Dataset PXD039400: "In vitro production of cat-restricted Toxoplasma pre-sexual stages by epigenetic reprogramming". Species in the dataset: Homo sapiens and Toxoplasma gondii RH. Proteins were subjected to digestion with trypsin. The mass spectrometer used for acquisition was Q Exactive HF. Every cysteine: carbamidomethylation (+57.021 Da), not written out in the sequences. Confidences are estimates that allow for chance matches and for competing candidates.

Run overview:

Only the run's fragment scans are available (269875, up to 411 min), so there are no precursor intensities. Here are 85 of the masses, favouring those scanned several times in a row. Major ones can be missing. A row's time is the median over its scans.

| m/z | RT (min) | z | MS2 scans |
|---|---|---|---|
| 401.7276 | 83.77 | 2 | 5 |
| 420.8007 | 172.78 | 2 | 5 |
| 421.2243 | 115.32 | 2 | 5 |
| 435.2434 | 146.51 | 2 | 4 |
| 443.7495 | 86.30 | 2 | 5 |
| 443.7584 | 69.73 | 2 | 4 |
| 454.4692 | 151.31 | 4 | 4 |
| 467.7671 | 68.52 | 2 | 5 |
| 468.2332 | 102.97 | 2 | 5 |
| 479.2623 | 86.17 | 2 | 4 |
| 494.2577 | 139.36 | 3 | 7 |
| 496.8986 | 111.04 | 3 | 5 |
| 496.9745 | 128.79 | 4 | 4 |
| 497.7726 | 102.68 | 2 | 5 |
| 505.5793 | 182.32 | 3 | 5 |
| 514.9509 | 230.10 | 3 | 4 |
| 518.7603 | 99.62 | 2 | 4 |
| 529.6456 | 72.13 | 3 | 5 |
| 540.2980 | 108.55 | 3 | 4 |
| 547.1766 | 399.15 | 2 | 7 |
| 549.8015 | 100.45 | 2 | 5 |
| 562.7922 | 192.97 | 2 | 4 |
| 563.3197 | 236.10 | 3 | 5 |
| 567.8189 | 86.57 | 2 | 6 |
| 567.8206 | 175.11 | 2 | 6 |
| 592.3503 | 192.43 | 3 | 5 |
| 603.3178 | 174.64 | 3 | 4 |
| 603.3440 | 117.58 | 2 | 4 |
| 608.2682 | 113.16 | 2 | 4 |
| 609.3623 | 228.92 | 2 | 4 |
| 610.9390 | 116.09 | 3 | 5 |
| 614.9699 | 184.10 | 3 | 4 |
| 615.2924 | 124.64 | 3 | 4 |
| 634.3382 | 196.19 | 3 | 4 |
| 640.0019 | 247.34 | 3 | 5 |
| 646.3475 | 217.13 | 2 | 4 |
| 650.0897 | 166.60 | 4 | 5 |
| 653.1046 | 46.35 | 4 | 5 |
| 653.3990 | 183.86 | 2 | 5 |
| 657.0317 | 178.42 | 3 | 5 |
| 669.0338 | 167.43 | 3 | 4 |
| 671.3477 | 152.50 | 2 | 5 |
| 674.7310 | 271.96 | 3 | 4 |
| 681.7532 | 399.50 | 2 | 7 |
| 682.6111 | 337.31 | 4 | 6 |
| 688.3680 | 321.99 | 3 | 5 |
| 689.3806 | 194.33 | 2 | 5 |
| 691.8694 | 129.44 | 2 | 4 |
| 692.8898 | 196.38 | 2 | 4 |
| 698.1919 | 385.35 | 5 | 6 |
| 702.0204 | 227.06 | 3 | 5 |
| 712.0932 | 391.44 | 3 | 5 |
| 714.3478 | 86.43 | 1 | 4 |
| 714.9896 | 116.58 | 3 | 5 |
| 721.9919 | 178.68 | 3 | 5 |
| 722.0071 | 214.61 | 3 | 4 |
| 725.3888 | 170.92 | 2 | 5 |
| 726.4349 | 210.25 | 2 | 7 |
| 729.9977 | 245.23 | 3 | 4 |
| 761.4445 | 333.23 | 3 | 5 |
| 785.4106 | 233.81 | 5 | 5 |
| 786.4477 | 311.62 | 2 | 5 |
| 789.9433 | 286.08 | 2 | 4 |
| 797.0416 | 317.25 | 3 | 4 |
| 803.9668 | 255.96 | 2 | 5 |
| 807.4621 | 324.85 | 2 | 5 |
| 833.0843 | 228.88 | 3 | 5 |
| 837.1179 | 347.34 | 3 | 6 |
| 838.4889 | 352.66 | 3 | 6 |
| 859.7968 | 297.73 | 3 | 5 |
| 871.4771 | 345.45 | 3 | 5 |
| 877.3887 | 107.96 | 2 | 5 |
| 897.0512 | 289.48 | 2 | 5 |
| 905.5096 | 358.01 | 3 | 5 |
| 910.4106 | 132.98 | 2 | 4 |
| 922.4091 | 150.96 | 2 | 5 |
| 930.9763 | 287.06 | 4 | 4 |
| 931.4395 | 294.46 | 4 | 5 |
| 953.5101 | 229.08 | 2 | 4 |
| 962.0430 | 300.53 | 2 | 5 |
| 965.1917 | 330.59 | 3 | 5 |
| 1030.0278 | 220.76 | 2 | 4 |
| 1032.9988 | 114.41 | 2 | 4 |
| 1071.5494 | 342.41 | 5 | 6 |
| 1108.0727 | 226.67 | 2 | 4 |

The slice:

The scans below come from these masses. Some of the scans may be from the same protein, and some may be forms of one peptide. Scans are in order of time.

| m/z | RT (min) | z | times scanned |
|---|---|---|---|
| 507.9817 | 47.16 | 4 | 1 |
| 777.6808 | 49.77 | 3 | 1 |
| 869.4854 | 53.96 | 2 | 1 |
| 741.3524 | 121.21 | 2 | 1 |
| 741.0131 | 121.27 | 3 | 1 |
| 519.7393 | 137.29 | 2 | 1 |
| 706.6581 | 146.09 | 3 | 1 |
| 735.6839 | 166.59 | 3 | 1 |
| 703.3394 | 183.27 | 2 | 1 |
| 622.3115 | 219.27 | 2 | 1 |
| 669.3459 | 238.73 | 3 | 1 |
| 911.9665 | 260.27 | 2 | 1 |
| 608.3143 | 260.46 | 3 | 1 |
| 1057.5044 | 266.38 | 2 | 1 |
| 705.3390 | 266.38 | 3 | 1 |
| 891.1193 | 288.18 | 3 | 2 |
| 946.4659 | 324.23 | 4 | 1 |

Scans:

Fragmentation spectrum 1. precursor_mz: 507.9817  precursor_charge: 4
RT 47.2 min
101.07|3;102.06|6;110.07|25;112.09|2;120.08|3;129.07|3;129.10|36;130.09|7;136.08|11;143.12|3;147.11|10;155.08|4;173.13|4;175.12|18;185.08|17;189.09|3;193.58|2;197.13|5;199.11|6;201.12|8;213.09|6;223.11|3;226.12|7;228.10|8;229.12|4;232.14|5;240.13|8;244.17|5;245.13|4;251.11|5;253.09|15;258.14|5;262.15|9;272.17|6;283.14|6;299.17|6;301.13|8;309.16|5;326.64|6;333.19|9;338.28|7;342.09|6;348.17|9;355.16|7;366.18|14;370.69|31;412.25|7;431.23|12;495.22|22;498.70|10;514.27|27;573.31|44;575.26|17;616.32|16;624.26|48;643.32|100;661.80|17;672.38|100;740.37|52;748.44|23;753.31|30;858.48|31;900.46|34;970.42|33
Top hit: HDIEEEKDDEEERLDK (good, 85%)
Assigned peaks: b5 = 624.26 | y1-H2O = 129.10 | b6 = 753.31 | immonium H = 110.07 | b4 = 495.22 | b2 = 253.09 | b3 = 366.18 | y1 = 147.11 | b3-H2O = 348.17 | y1-NH3 = 130.09 | immonium E = 102.06 | immonium R-NH3 = 112.09

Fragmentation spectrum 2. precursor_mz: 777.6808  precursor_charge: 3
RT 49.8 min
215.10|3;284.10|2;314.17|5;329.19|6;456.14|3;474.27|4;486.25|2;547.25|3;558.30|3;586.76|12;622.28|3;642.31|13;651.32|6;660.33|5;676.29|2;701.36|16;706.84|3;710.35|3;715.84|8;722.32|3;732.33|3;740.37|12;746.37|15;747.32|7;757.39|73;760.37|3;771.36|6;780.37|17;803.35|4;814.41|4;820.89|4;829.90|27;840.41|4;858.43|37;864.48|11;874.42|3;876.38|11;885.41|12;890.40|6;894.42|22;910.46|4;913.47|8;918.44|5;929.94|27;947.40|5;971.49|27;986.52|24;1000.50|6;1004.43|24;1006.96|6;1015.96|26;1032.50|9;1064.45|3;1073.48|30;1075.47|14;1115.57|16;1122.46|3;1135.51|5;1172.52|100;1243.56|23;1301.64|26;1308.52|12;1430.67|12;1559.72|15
Top hit: ANDGDAEVEEGEEKTPGEAEVR (firm, 99%)
Assigned peaks: y7 = 757.39 | y8 = 858.43 | y20++ = 1073.48 | y15++ = 829.90 | y17++ = 929.94 | y12 = 1301.64 | y19++ = 1015.96 | y9 = 986.52 | y16++ = 894.42 | y14++ = 780.37 | y10 = 1115.57 | y14 = 1559.72 | y13 = 1430.67 | y7-NH3 = 740.37 | y16-H2O++ = 885.41 | y13++ = 715.84 | y19-H2O++ = 1006.96 | y14-H2O++ = 771.36 | y12++ = 651.32 | y6 = 660.33 | y15-H2O++ = 820.89 | y8-H2O = 840.41 | y4 = 474.27 | y13-H2O++ = 706.84 | b5-NH3 = 456.14

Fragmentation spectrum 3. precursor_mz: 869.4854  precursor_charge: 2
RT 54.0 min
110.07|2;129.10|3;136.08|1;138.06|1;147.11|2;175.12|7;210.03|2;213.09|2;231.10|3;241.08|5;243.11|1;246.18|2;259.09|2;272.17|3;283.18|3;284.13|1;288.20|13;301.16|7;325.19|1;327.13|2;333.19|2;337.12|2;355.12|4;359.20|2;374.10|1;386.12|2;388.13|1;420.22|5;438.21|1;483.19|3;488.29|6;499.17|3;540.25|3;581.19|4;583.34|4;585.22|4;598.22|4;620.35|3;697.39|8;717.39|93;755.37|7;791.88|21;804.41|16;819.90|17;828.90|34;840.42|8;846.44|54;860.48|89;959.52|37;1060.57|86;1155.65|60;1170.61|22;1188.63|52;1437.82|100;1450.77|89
Top hit: GSRPGKPVQLTEAEIR (good, 90%)
Assigned peaks: y13 = 1437.82 | b14-NH3++ = 717.39 | b14 = 1450.77 | prec-H2O++ = 860.48 | y10 = 1155.65 | y8 = 959.52 | y2 = 288.20 | y1 = 175.12 | b3 = 301.16 | y4 = 488.29 | b6 = 583.34 | PGK internal = 283.18 | TE internal = 231.10 | TE-H2O internal = 213.09 | b5-NH3 = 438.21 | PVQ internal = 325.19
Likely interfering peptide: EENQDM(ox)SVEDSHQTIEPSISGTR (3+), giving b2 = 259.09 | y3 = 333.19 | y4 = 420.22 | y6 = 620.35 | y8 = 846.44 | y10 = 1060.57 | y11 = 1188.63

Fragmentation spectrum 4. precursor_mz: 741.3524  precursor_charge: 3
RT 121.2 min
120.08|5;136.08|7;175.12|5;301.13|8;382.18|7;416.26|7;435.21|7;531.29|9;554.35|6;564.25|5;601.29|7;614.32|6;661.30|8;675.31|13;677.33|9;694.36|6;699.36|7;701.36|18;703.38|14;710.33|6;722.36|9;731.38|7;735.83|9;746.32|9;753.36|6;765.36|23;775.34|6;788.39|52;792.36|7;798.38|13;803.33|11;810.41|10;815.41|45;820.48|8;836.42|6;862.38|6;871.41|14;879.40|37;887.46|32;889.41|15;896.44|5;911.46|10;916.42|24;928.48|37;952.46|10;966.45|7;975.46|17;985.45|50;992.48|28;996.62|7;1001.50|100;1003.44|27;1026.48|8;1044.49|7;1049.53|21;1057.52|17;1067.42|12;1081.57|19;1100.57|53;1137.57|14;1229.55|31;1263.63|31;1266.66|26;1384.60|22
Top hit: IFCMHGGLSPELNSM(ox)DQIR at M+1 (firm, 99%)
Assigned peaks: b9-H2O = 985.45 | y7-CH4SO = 815.41 | y7 = 879.40 | b11 = 1229.55 | y8 = 992.48 | b9 = 1003.44 | b8 = 916.42 | y6 = 765.36 | y6-CH4SO = 701.36 | y9-CH4SO = 1057.52 | y8-NH3 = 975.46 | b7 = 803.33 | b6 = 746.32 | y4 = 531.29 | y5-NH3 = 661.30 | y3 = 416.26 | y10-NH3++ = 601.29 | a7 = 775.34 | y7-NH3 = 862.38 | immonium F = 120.08 | y1 = 175.12

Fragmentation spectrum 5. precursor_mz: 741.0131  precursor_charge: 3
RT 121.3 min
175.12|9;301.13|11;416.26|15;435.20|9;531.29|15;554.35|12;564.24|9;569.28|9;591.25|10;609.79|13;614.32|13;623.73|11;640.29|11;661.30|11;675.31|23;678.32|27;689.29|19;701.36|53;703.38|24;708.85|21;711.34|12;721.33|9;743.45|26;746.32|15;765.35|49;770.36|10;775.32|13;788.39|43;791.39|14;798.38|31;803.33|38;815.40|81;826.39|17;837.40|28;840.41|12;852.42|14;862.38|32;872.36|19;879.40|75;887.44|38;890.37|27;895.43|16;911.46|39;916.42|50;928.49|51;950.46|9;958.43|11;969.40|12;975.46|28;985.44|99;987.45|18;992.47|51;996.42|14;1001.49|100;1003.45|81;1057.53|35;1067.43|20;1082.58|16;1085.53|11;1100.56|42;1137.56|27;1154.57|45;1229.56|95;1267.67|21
Top hit: IFCMHGGLSPELNSM(ox)DQIR (firm, 99%)
Assigned peaks: b9-H2O = 985.44 | b11 = 1229.56 | b9 = 1003.45 | y7-CH4SO = 815.40 | y7 = 879.40 | y6-CH4SO = 701.36 | y8-CH4SO = 928.49 | y8 = 992.47 | b8 = 916.42 | y6 = 765.35 | y10-CH4SO = 1154.57 | b7 = 803.33 | y9-CH4SO = 1057.53 | y7-NH3 = 862.38 | y8-NH3 = 975.46 | y5 = 678.32 | b5 = 689.29 | y15-H2O++ = 826.39 | b6 = 746.32 | y3 = 416.26 | y4 = 531.29 | y10++ = 609.79 | y5-CH4SO = 614.32 | y5-NH3 = 661.30 | y1 = 175.12

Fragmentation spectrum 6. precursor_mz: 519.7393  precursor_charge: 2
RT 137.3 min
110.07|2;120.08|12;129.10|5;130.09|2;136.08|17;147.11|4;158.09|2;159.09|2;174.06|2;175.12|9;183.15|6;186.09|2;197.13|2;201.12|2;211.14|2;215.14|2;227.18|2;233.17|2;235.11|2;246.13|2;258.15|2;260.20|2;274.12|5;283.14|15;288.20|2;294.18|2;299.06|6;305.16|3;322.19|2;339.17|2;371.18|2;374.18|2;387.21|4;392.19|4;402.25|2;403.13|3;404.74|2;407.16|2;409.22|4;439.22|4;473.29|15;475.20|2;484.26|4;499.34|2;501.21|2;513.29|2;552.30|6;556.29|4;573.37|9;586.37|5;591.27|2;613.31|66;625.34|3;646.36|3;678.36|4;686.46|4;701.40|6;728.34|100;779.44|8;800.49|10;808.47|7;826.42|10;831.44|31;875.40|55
Top hit: YFDGFSFR (firm, 99%)
Assigned peaks: y6 = 728.34 | y5 = 613.31 | y7 = 875.40 | immonium Y = 136.08 | a2 = 283.14 | immonium F = 120.08 | y1 = 175.12 | y4 = 556.29 | y3-NH3 = 392.19 | y3 = 409.22 | y2-NH3 = 305.16 | FS internal = 235.11 | y1-NH3 = 158.09 | y2 = 322.19 | DGFS internal = 407.16

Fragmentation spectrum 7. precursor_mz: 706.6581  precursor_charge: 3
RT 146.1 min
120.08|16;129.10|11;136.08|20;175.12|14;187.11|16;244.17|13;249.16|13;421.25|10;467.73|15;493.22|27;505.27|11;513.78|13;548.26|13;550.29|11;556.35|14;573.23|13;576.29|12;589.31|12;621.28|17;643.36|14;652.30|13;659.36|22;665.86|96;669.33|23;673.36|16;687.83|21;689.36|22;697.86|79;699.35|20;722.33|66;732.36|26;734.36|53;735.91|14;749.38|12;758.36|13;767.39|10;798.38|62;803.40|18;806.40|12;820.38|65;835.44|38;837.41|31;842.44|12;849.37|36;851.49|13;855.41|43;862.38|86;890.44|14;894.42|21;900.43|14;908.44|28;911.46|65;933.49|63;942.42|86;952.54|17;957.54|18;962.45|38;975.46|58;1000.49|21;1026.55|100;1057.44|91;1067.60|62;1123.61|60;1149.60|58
Top hit: IYFQHCLVDGYTQCWK (good, 90%)
Assigned peaks: y8 = 1057.44 | y7 = 942.42 | y5 = 722.33 | b7 = 962.45 | b6 = 849.37 | y3 = 493.22 | immonium Y = 136.08 | y4 = 621.28 | immonium F = 120.08 | a2 = 249.16 | y1-H2O = 129.10

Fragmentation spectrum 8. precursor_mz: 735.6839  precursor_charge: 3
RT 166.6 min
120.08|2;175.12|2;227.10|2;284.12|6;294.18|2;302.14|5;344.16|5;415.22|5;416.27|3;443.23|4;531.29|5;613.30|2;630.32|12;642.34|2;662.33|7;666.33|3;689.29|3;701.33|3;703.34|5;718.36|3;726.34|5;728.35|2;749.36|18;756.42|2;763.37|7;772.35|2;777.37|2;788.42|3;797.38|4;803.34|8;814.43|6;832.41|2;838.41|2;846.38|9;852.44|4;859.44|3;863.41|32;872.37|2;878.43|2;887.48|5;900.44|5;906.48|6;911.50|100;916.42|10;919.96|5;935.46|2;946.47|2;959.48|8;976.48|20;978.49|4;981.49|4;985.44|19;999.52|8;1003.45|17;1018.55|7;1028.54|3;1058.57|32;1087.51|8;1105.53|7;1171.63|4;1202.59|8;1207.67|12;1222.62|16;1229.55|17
Relative to scan 5, this peptide measures about 15.99 Da lighter. Shared peaks include scan 5's b5, b7, b8, b9, b11, y1, y3 and y4. Shifted by that mass: scan 5's y5 to 662.33, y6 to 749.36, y7 to 863.41, y8 to 976.48.
Top hit: IFCMHGGLSPELNSMDQIR (firm, 99%)
Assigned peaks: y7 = 863.41 | y8 = 976.48 | b9-H2O = 985.44 | y6 = 749.36 | b11 = 1229.55 | b9 = 1003.45 | b8 = 916.42 | y7-NH3 = 846.38 | b7 = 803.34 | y10 = 1202.59 | y9-H2O = 1087.51 | y5 = 662.33 | y9 = 1105.53 | y4 = 531.29 | b5 = 689.29 | y3 = 416.27 | y1 = 175.12 | immonium F = 120.08 | b14++ = 772.35

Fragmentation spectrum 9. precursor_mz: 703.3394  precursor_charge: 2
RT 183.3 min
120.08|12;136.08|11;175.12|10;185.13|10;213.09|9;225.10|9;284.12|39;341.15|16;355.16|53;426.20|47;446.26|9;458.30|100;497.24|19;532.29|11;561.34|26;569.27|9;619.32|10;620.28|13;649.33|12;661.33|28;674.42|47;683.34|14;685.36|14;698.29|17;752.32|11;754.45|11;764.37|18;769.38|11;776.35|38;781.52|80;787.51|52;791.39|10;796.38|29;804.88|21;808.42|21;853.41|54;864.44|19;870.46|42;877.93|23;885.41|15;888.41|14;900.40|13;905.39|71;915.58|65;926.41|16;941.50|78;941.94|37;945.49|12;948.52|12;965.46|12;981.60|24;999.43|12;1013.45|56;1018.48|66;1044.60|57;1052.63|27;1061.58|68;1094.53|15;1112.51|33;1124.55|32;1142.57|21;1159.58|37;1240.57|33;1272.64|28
Top hit: no confident match

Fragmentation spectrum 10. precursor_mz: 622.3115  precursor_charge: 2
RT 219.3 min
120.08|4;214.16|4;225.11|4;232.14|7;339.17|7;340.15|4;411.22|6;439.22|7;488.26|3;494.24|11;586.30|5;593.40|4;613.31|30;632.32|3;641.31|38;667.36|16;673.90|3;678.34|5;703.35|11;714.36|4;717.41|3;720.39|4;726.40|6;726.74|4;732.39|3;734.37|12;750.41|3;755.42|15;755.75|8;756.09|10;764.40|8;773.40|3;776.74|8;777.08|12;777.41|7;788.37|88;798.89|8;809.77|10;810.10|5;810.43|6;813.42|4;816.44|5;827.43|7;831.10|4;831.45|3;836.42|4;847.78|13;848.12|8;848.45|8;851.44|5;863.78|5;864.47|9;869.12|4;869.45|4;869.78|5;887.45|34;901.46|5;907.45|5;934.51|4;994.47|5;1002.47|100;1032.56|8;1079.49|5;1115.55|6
Top hit: QLDVFFFDGR (firm, 99%)
Assigned peaks: y8 = 1002.47 | y6 = 788.37 | y5 = 641.31 | y7 = 887.45 | prec-H2O++ = 613.31 | y4 = 494.24 | y2 = 232.14 | b4-NH3 = 439.22 | b3-H2O = 339.17 | y9 = 1115.55 | b8-H2O = 994.47 | b3-NH3 = 340.15 | a2 = 214.16 | immonium F = 120.08

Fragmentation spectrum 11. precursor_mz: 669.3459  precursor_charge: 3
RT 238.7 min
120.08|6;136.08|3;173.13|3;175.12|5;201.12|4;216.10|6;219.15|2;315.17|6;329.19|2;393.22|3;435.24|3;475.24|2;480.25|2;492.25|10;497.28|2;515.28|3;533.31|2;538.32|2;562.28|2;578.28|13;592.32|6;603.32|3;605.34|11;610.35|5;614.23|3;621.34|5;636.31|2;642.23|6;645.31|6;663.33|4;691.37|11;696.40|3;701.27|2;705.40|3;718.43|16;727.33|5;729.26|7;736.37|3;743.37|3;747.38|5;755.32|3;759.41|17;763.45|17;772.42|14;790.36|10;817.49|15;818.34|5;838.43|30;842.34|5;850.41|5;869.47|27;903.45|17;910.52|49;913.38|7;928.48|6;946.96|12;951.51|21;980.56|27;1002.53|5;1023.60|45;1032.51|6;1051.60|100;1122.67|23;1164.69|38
Top hit: LSGGGDW(diox)HIAYVLLYGPR (good, 85%)
Assigned peaks: y9 = 1051.60 | y10 = 1164.69 | y8 = 980.56 | y16++ = 903.45 | y6 = 718.43 | y7 = 817.49 | y17++ = 946.96 | y5 = 605.34 | y4 = 492.25 | b4 = 315.17 | b8 = 842.34 | y1 = 175.12 | prec-H2O+++ = 663.33 | b2 = 201.12 | immonium Y = 136.08 | a2 = 173.13 | y3 = 329.19 | y4-NH3 = 475.24

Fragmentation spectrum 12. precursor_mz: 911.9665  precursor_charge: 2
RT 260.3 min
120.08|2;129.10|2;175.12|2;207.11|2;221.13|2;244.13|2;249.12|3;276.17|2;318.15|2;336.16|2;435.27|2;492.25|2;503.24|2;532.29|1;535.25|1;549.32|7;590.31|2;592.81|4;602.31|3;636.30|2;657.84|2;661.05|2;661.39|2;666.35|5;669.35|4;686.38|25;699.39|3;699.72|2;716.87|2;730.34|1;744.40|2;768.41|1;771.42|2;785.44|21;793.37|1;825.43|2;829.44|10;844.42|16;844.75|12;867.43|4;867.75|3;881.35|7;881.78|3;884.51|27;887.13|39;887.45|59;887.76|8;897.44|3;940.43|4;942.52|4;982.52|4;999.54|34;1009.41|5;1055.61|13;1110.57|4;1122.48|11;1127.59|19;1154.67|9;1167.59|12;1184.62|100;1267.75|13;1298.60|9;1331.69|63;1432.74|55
Top hit: GVSFTFGQDVVHNFLR (firm, 99%)
Assigned peaks: y10 = 1184.62 | y11 = 1331.69 | y12 = 1432.74 | y8 = 999.54 | y7 = 884.51 | y5 = 686.38 | y6 = 785.44 | y9 = 1127.59 | y10-NH3 = 1167.59 | y4 = 549.32 | y11++ = 666.35 | y10++ = 592.81 | y9-NH3 = 1110.57 | y8-NH3 = 982.52 | y5-NH3 = 669.35 | FT internal = 249.12 | SFT-H2O internal = 318.15 | y3 = 435.27 | y12++ = 716.87 | y11-NH3++ = 657.84 | FT-CO internal = 221.13 | immonium F = 120.08 | b5 = 492.25 | b3 = 244.13 | a2 = 129.10 | y1 = 175.12 | SFT internal = 336.16 | y4-NH3 = 532.29 | y6-NH3 = 768.41

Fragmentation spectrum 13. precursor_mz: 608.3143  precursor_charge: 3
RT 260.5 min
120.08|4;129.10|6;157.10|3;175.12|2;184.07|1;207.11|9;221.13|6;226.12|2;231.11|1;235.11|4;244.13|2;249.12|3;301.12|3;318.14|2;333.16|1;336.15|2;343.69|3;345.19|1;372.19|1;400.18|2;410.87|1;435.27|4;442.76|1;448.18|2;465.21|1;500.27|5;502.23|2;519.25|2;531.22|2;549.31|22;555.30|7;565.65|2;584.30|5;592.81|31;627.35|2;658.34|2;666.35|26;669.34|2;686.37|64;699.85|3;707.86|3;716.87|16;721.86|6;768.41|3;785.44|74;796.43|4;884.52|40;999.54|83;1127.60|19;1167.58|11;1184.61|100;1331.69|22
Same neutral mass as scan 12, in a different charge state and at about the same time. Recurring here: scan 12's y7, y8, y9, y10, y10++, y11, y11++ and y12++.
Top hit: GVSFTFGQDVVHNFLR (firm, 99%)
Assigned peaks: y10 = 1184.61 | y8 = 999.54 | y6 = 785.44 | y5 = 686.37 | y7 = 884.52 | y10++ = 592.81 | y11++ = 666.35 | y11 = 1331.69 | y4 = 549.31 | y9 = 1127.60 | y12++ = 716.87 | y10-NH3 = 1167.58 | SF-CO internal = 207.11 | y9-H2O++ = 555.30 | a2 = 129.10 | FT-CO internal = 221.13 | y10-NH3++ = 584.30 | y8++ = 500.27 | y3 = 435.27 | SF internal = 235.11 | immonium F = 120.08 | GQD internal = 301.12 | y6-NH3 = 768.41 | y12-H2O++ = 707.86 | FT internal = 249.12 | b2 = 157.10 | y5++ = 343.69 | y5-NH3 = 669.34 | SFT-H2O internal = 318.14 | SFT internal = 336.15 | y1 = 175.12 | FGQD internal = 448.18 | GQDV internal = 400.18 | b3-H2O = 226.12 | b3 = 244.13 | y7++ = 442.76 | FGQ internal = 333.16 | FT-H2O internal = 231.11

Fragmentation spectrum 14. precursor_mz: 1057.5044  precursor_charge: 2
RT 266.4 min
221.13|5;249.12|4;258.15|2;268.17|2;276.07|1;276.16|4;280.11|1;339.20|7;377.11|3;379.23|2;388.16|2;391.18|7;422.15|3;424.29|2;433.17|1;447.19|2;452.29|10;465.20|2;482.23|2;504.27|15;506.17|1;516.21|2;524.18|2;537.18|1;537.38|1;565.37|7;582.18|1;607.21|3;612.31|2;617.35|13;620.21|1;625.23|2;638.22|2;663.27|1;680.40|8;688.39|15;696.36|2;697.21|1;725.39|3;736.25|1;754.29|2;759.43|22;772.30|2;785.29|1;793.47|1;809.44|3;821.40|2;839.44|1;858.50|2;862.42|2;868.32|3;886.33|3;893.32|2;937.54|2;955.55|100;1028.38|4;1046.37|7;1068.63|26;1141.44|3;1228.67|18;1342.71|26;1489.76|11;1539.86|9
Top hit: TFTDCFNCLPVAAIIDEK (firm, 99%)
Assigned peaks: y9 = 955.55 | y10 = 1068.63 | y12 = 1342.71 | y7 = 759.43 | y11 = 1228.67 | y6 = 688.39 | y4 = 504.27 | y5 = 617.35 | y13 = 1489.76 | PVAAI internal = 452.29 | y3 = 391.18 | PVAA internal = 339.20 | PVAAII internal = 565.37 | b8 = 1046.37 | a2 = 221.13 | y2 = 276.16 | b2 = 249.12 | b9-H2O = 1141.44 | CFN internal = 422.15 | TDC internal = 377.11 | b5-H2O = 607.21 | y2-H2O = 258.15 | PVA internal = 268.17 | y9-H2O = 937.54 | b6-H2O = 754.29 | b4 = 465.20 | FTDC internal = 524.18 | NCL internal = 388.16 | b4-H2O = 447.19 | y8 = 858.50 | b5 = 625.23 | b6 = 772.30 | CFNC internal = 582.18 | DC internal = 276.07 | DCFN internal = 537.18

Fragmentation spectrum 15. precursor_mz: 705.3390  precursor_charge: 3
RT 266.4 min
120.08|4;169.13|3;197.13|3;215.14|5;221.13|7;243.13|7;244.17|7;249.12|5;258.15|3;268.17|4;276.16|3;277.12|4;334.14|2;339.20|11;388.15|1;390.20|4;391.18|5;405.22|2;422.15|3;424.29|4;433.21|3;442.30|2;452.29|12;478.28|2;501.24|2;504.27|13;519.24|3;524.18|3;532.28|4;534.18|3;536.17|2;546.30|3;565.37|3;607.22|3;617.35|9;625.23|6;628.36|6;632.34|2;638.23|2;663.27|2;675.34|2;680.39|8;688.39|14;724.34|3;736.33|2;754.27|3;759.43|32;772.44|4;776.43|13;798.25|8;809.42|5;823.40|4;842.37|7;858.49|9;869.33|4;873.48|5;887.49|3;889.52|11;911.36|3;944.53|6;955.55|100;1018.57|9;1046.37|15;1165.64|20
The same neutral mass as scan 14, at another charge and at about the same time. The peaks in common include scan 14's y2, y3, y4, y5, y6, y7, y8 and y9.
Top hit: TFTDCFNCLPVAAIIDEK (firm, 99%)
Assigned peaks: y9 = 955.55 | y7 = 759.43 | b8 = 1046.37 | y6 = 688.39 | y4 = 504.27 | PVAAI internal = 452.29 | PVAA internal = 339.20 | y5 = 617.35 | y8 = 858.49 | a2 = 221.13 | b5 = 625.23 | y3 = 391.18 | b2 = 249.12 | PVA internal = 268.17 | immonium F = 120.08 | PV-CO internal = 169.13 | PVAAII internal = 565.37 | y2 = 276.16 | b5-H2O = 607.22 | CFN internal = 422.15 | PV internal = 197.13 | y2-H2O = 258.15 | FTDC internal = 524.18 | y9++ = 478.28

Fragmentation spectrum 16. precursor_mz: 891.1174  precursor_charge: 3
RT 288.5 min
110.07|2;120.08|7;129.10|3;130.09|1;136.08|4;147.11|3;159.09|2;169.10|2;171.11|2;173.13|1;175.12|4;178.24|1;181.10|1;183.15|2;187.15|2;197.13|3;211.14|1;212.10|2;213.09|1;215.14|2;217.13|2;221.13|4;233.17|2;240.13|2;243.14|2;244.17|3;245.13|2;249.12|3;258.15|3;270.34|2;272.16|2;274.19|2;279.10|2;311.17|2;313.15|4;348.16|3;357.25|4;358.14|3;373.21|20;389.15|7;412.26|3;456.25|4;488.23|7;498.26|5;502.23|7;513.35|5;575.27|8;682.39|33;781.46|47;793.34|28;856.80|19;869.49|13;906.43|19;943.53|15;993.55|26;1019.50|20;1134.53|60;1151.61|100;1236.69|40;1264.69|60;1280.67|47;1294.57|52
Top hit: IVRPTDVPDTGLLCDLLW(diox)SDPEK (good, 90%)
Assigned peaks: b11 = 1151.61 | y9 = 1134.53 | b12 = 1264.69 | y10 = 1294.57 | b7 = 781.46 | a12 = 1236.69 | b6 = 682.39 | y6 = 793.34 | b9 = 993.55 | y8 = 1019.50 | y3 = 373.21 | y7 = 906.43 | y5 = 575.27 | LLCD internal = 502.23 | LCD internal = 389.15 | y4 = 488.23 | y2-H2O = 258.15 | y1 = 147.11 | y1-H2O = 129.10 | VP internal = 197.13 | TGL internal = 272.16 | immonium W = 159.09 | GL internal = 171.11 | y1-NH3 = 130.09 | PD internal = 213.09

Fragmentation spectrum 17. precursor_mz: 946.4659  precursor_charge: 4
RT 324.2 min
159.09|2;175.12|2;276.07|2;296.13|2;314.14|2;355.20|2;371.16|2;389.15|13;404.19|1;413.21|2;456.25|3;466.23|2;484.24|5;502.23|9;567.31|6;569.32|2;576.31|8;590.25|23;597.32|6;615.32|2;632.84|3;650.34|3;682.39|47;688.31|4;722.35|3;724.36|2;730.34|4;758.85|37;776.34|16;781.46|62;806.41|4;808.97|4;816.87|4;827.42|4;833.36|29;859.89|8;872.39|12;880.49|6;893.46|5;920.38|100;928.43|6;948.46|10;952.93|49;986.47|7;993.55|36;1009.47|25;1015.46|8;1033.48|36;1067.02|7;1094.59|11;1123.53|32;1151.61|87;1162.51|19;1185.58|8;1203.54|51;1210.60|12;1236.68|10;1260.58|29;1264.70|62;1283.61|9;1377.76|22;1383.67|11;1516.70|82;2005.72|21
Relative to scan 16, this peptide measures about 1111.50 Da heavier. Shared peaks include that scan's b6, b7, b9, b11 and b12.
Top hit: IVRPTDVPDTGLLCDLLWSDPEKEISGWGENDR (firm, 99%)
Assigned peaks: y8 = 920.38 | b11 = 1151.61 | y13 = 1516.70 | b7 = 781.46 | b12 = 1264.70 | y20++ = 1203.54 | y16++ = 952.93 | b6 = 682.39 | y13++ = 758.85 | b9 = 993.55 | y9 = 1033.48 | y19++ = 1123.53 | y7 = 833.36 | y17++ = 1009.47 | y5 = 590.25 | b13 = 1377.76 | y10 = 1162.51 | y6 = 776.34 | LCD internal = 389.15 | b10 = 1094.59 | LLCD internal = 502.23 | b11++ = 576.31 | y15++ = 859.89 | y9-H2O = 1015.46 | PEKEI internal = 597.32 | b11-H2O++ = 567.31 | PEKE internal = 484.24 | b12++ = 632.84 | PEK internal = 355.20 | PTD internal = 314.14 | PDTG internal = 371.16 | y1 = 175.12 | PTDV internal = 413.21 | PTD-H2O internal = 296.13 | immonium W = 159.09 | CD internal = 276.07 | y3 = 404.19

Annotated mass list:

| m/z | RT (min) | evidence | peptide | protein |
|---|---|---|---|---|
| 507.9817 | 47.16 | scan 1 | HDIEEEKDDEEERLDK | RNA recognition motif-containing protein (B9QN43) |
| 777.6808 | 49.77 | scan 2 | ANDGDAEVEEGEEKTPGEAEVR | RNA recognition motif-containing protein (B9QN43) |
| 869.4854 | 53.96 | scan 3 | GSRPGKPVQLTEAEIR | Serine/threonine-protein phosphatase (A0A0F7V4F1) |
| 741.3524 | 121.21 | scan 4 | IFCMHGGLSPELNSM(ox)DQIR at M+1 | Serine/threonine-protein phosphatase (A0A0F7V4F1) |
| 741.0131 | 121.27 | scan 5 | IFCMHGGLSPELNSM(ox)DQIR | Serine/threonine-protein phosphatase (A0A0F7V4F1) |
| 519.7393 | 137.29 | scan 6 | YFDGFSFR | RNA recognition motif-containing protein (B9QN43) |
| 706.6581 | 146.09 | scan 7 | IYFQHCLVDGYTQCWK | RNA recognition motif-containing protein (B9QN43) |
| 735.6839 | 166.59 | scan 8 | IFCMHGGLSPELNSMDQIR | Serine/threonine-protein phosphatase (A0A0F7V4F1) |
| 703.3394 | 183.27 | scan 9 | not assigned | - |
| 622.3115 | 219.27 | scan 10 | QLDVFFFDGR | RNA recognition motif-containing protein (B9QN43) |
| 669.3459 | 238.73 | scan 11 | LSGGGDW(diox)HIAYVLLYGPR | USP14 |
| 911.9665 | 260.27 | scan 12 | GVSFTFGQDVVHNFLR | Serine/threonine-protein phosphatase (A0A0F7V4F1) |
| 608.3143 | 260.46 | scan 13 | GVSFTFGQDVVHNFLR | Serine/threonine-protein phosphatase (A0A0F7V4F1) |
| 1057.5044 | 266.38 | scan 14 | TFTDCFNCLPVAAIIDEK | Serine/threonine-protein phosphatase (A0A0F7V4F1) |
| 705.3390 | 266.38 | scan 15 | TFTDCFNCLPVAAIIDEK | Serine/threonine-protein phosphatase (A0A0F7V4F1) |
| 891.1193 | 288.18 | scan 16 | IVRPTDVPDTGLLCDLLW(diox)SDPEK | Serine/threonine-protein phosphatase (A0A0F7V4F1) |
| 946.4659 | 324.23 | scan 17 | IVRPTDVPDTGLLCDLLWSDPEKEISGWGENDR | Serine/threonine-protein phosphatase (A0A0F7V4F1) |

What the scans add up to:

- Scans 1, 2, 6, 7 and 10: 5 peptides of RNA recognition motif-containing protein (BN1205_030660, B9QN43, Toxoplasma gondii). These scans cover residues 116-137, 229-244, 482-489, 638-647 and 693-708 of its 728 residues.
- Scans 3, 4, 5, 8, 12, 13, 14, 15, 16 and 17: 6 peptides of Serine/threonine-protein phosphatase (BN1205_094780, A0A0F7V4F1, Toxoplasma gondii). These scans cover residues 20-35, 150-186 and 188-236 of its 306 residues.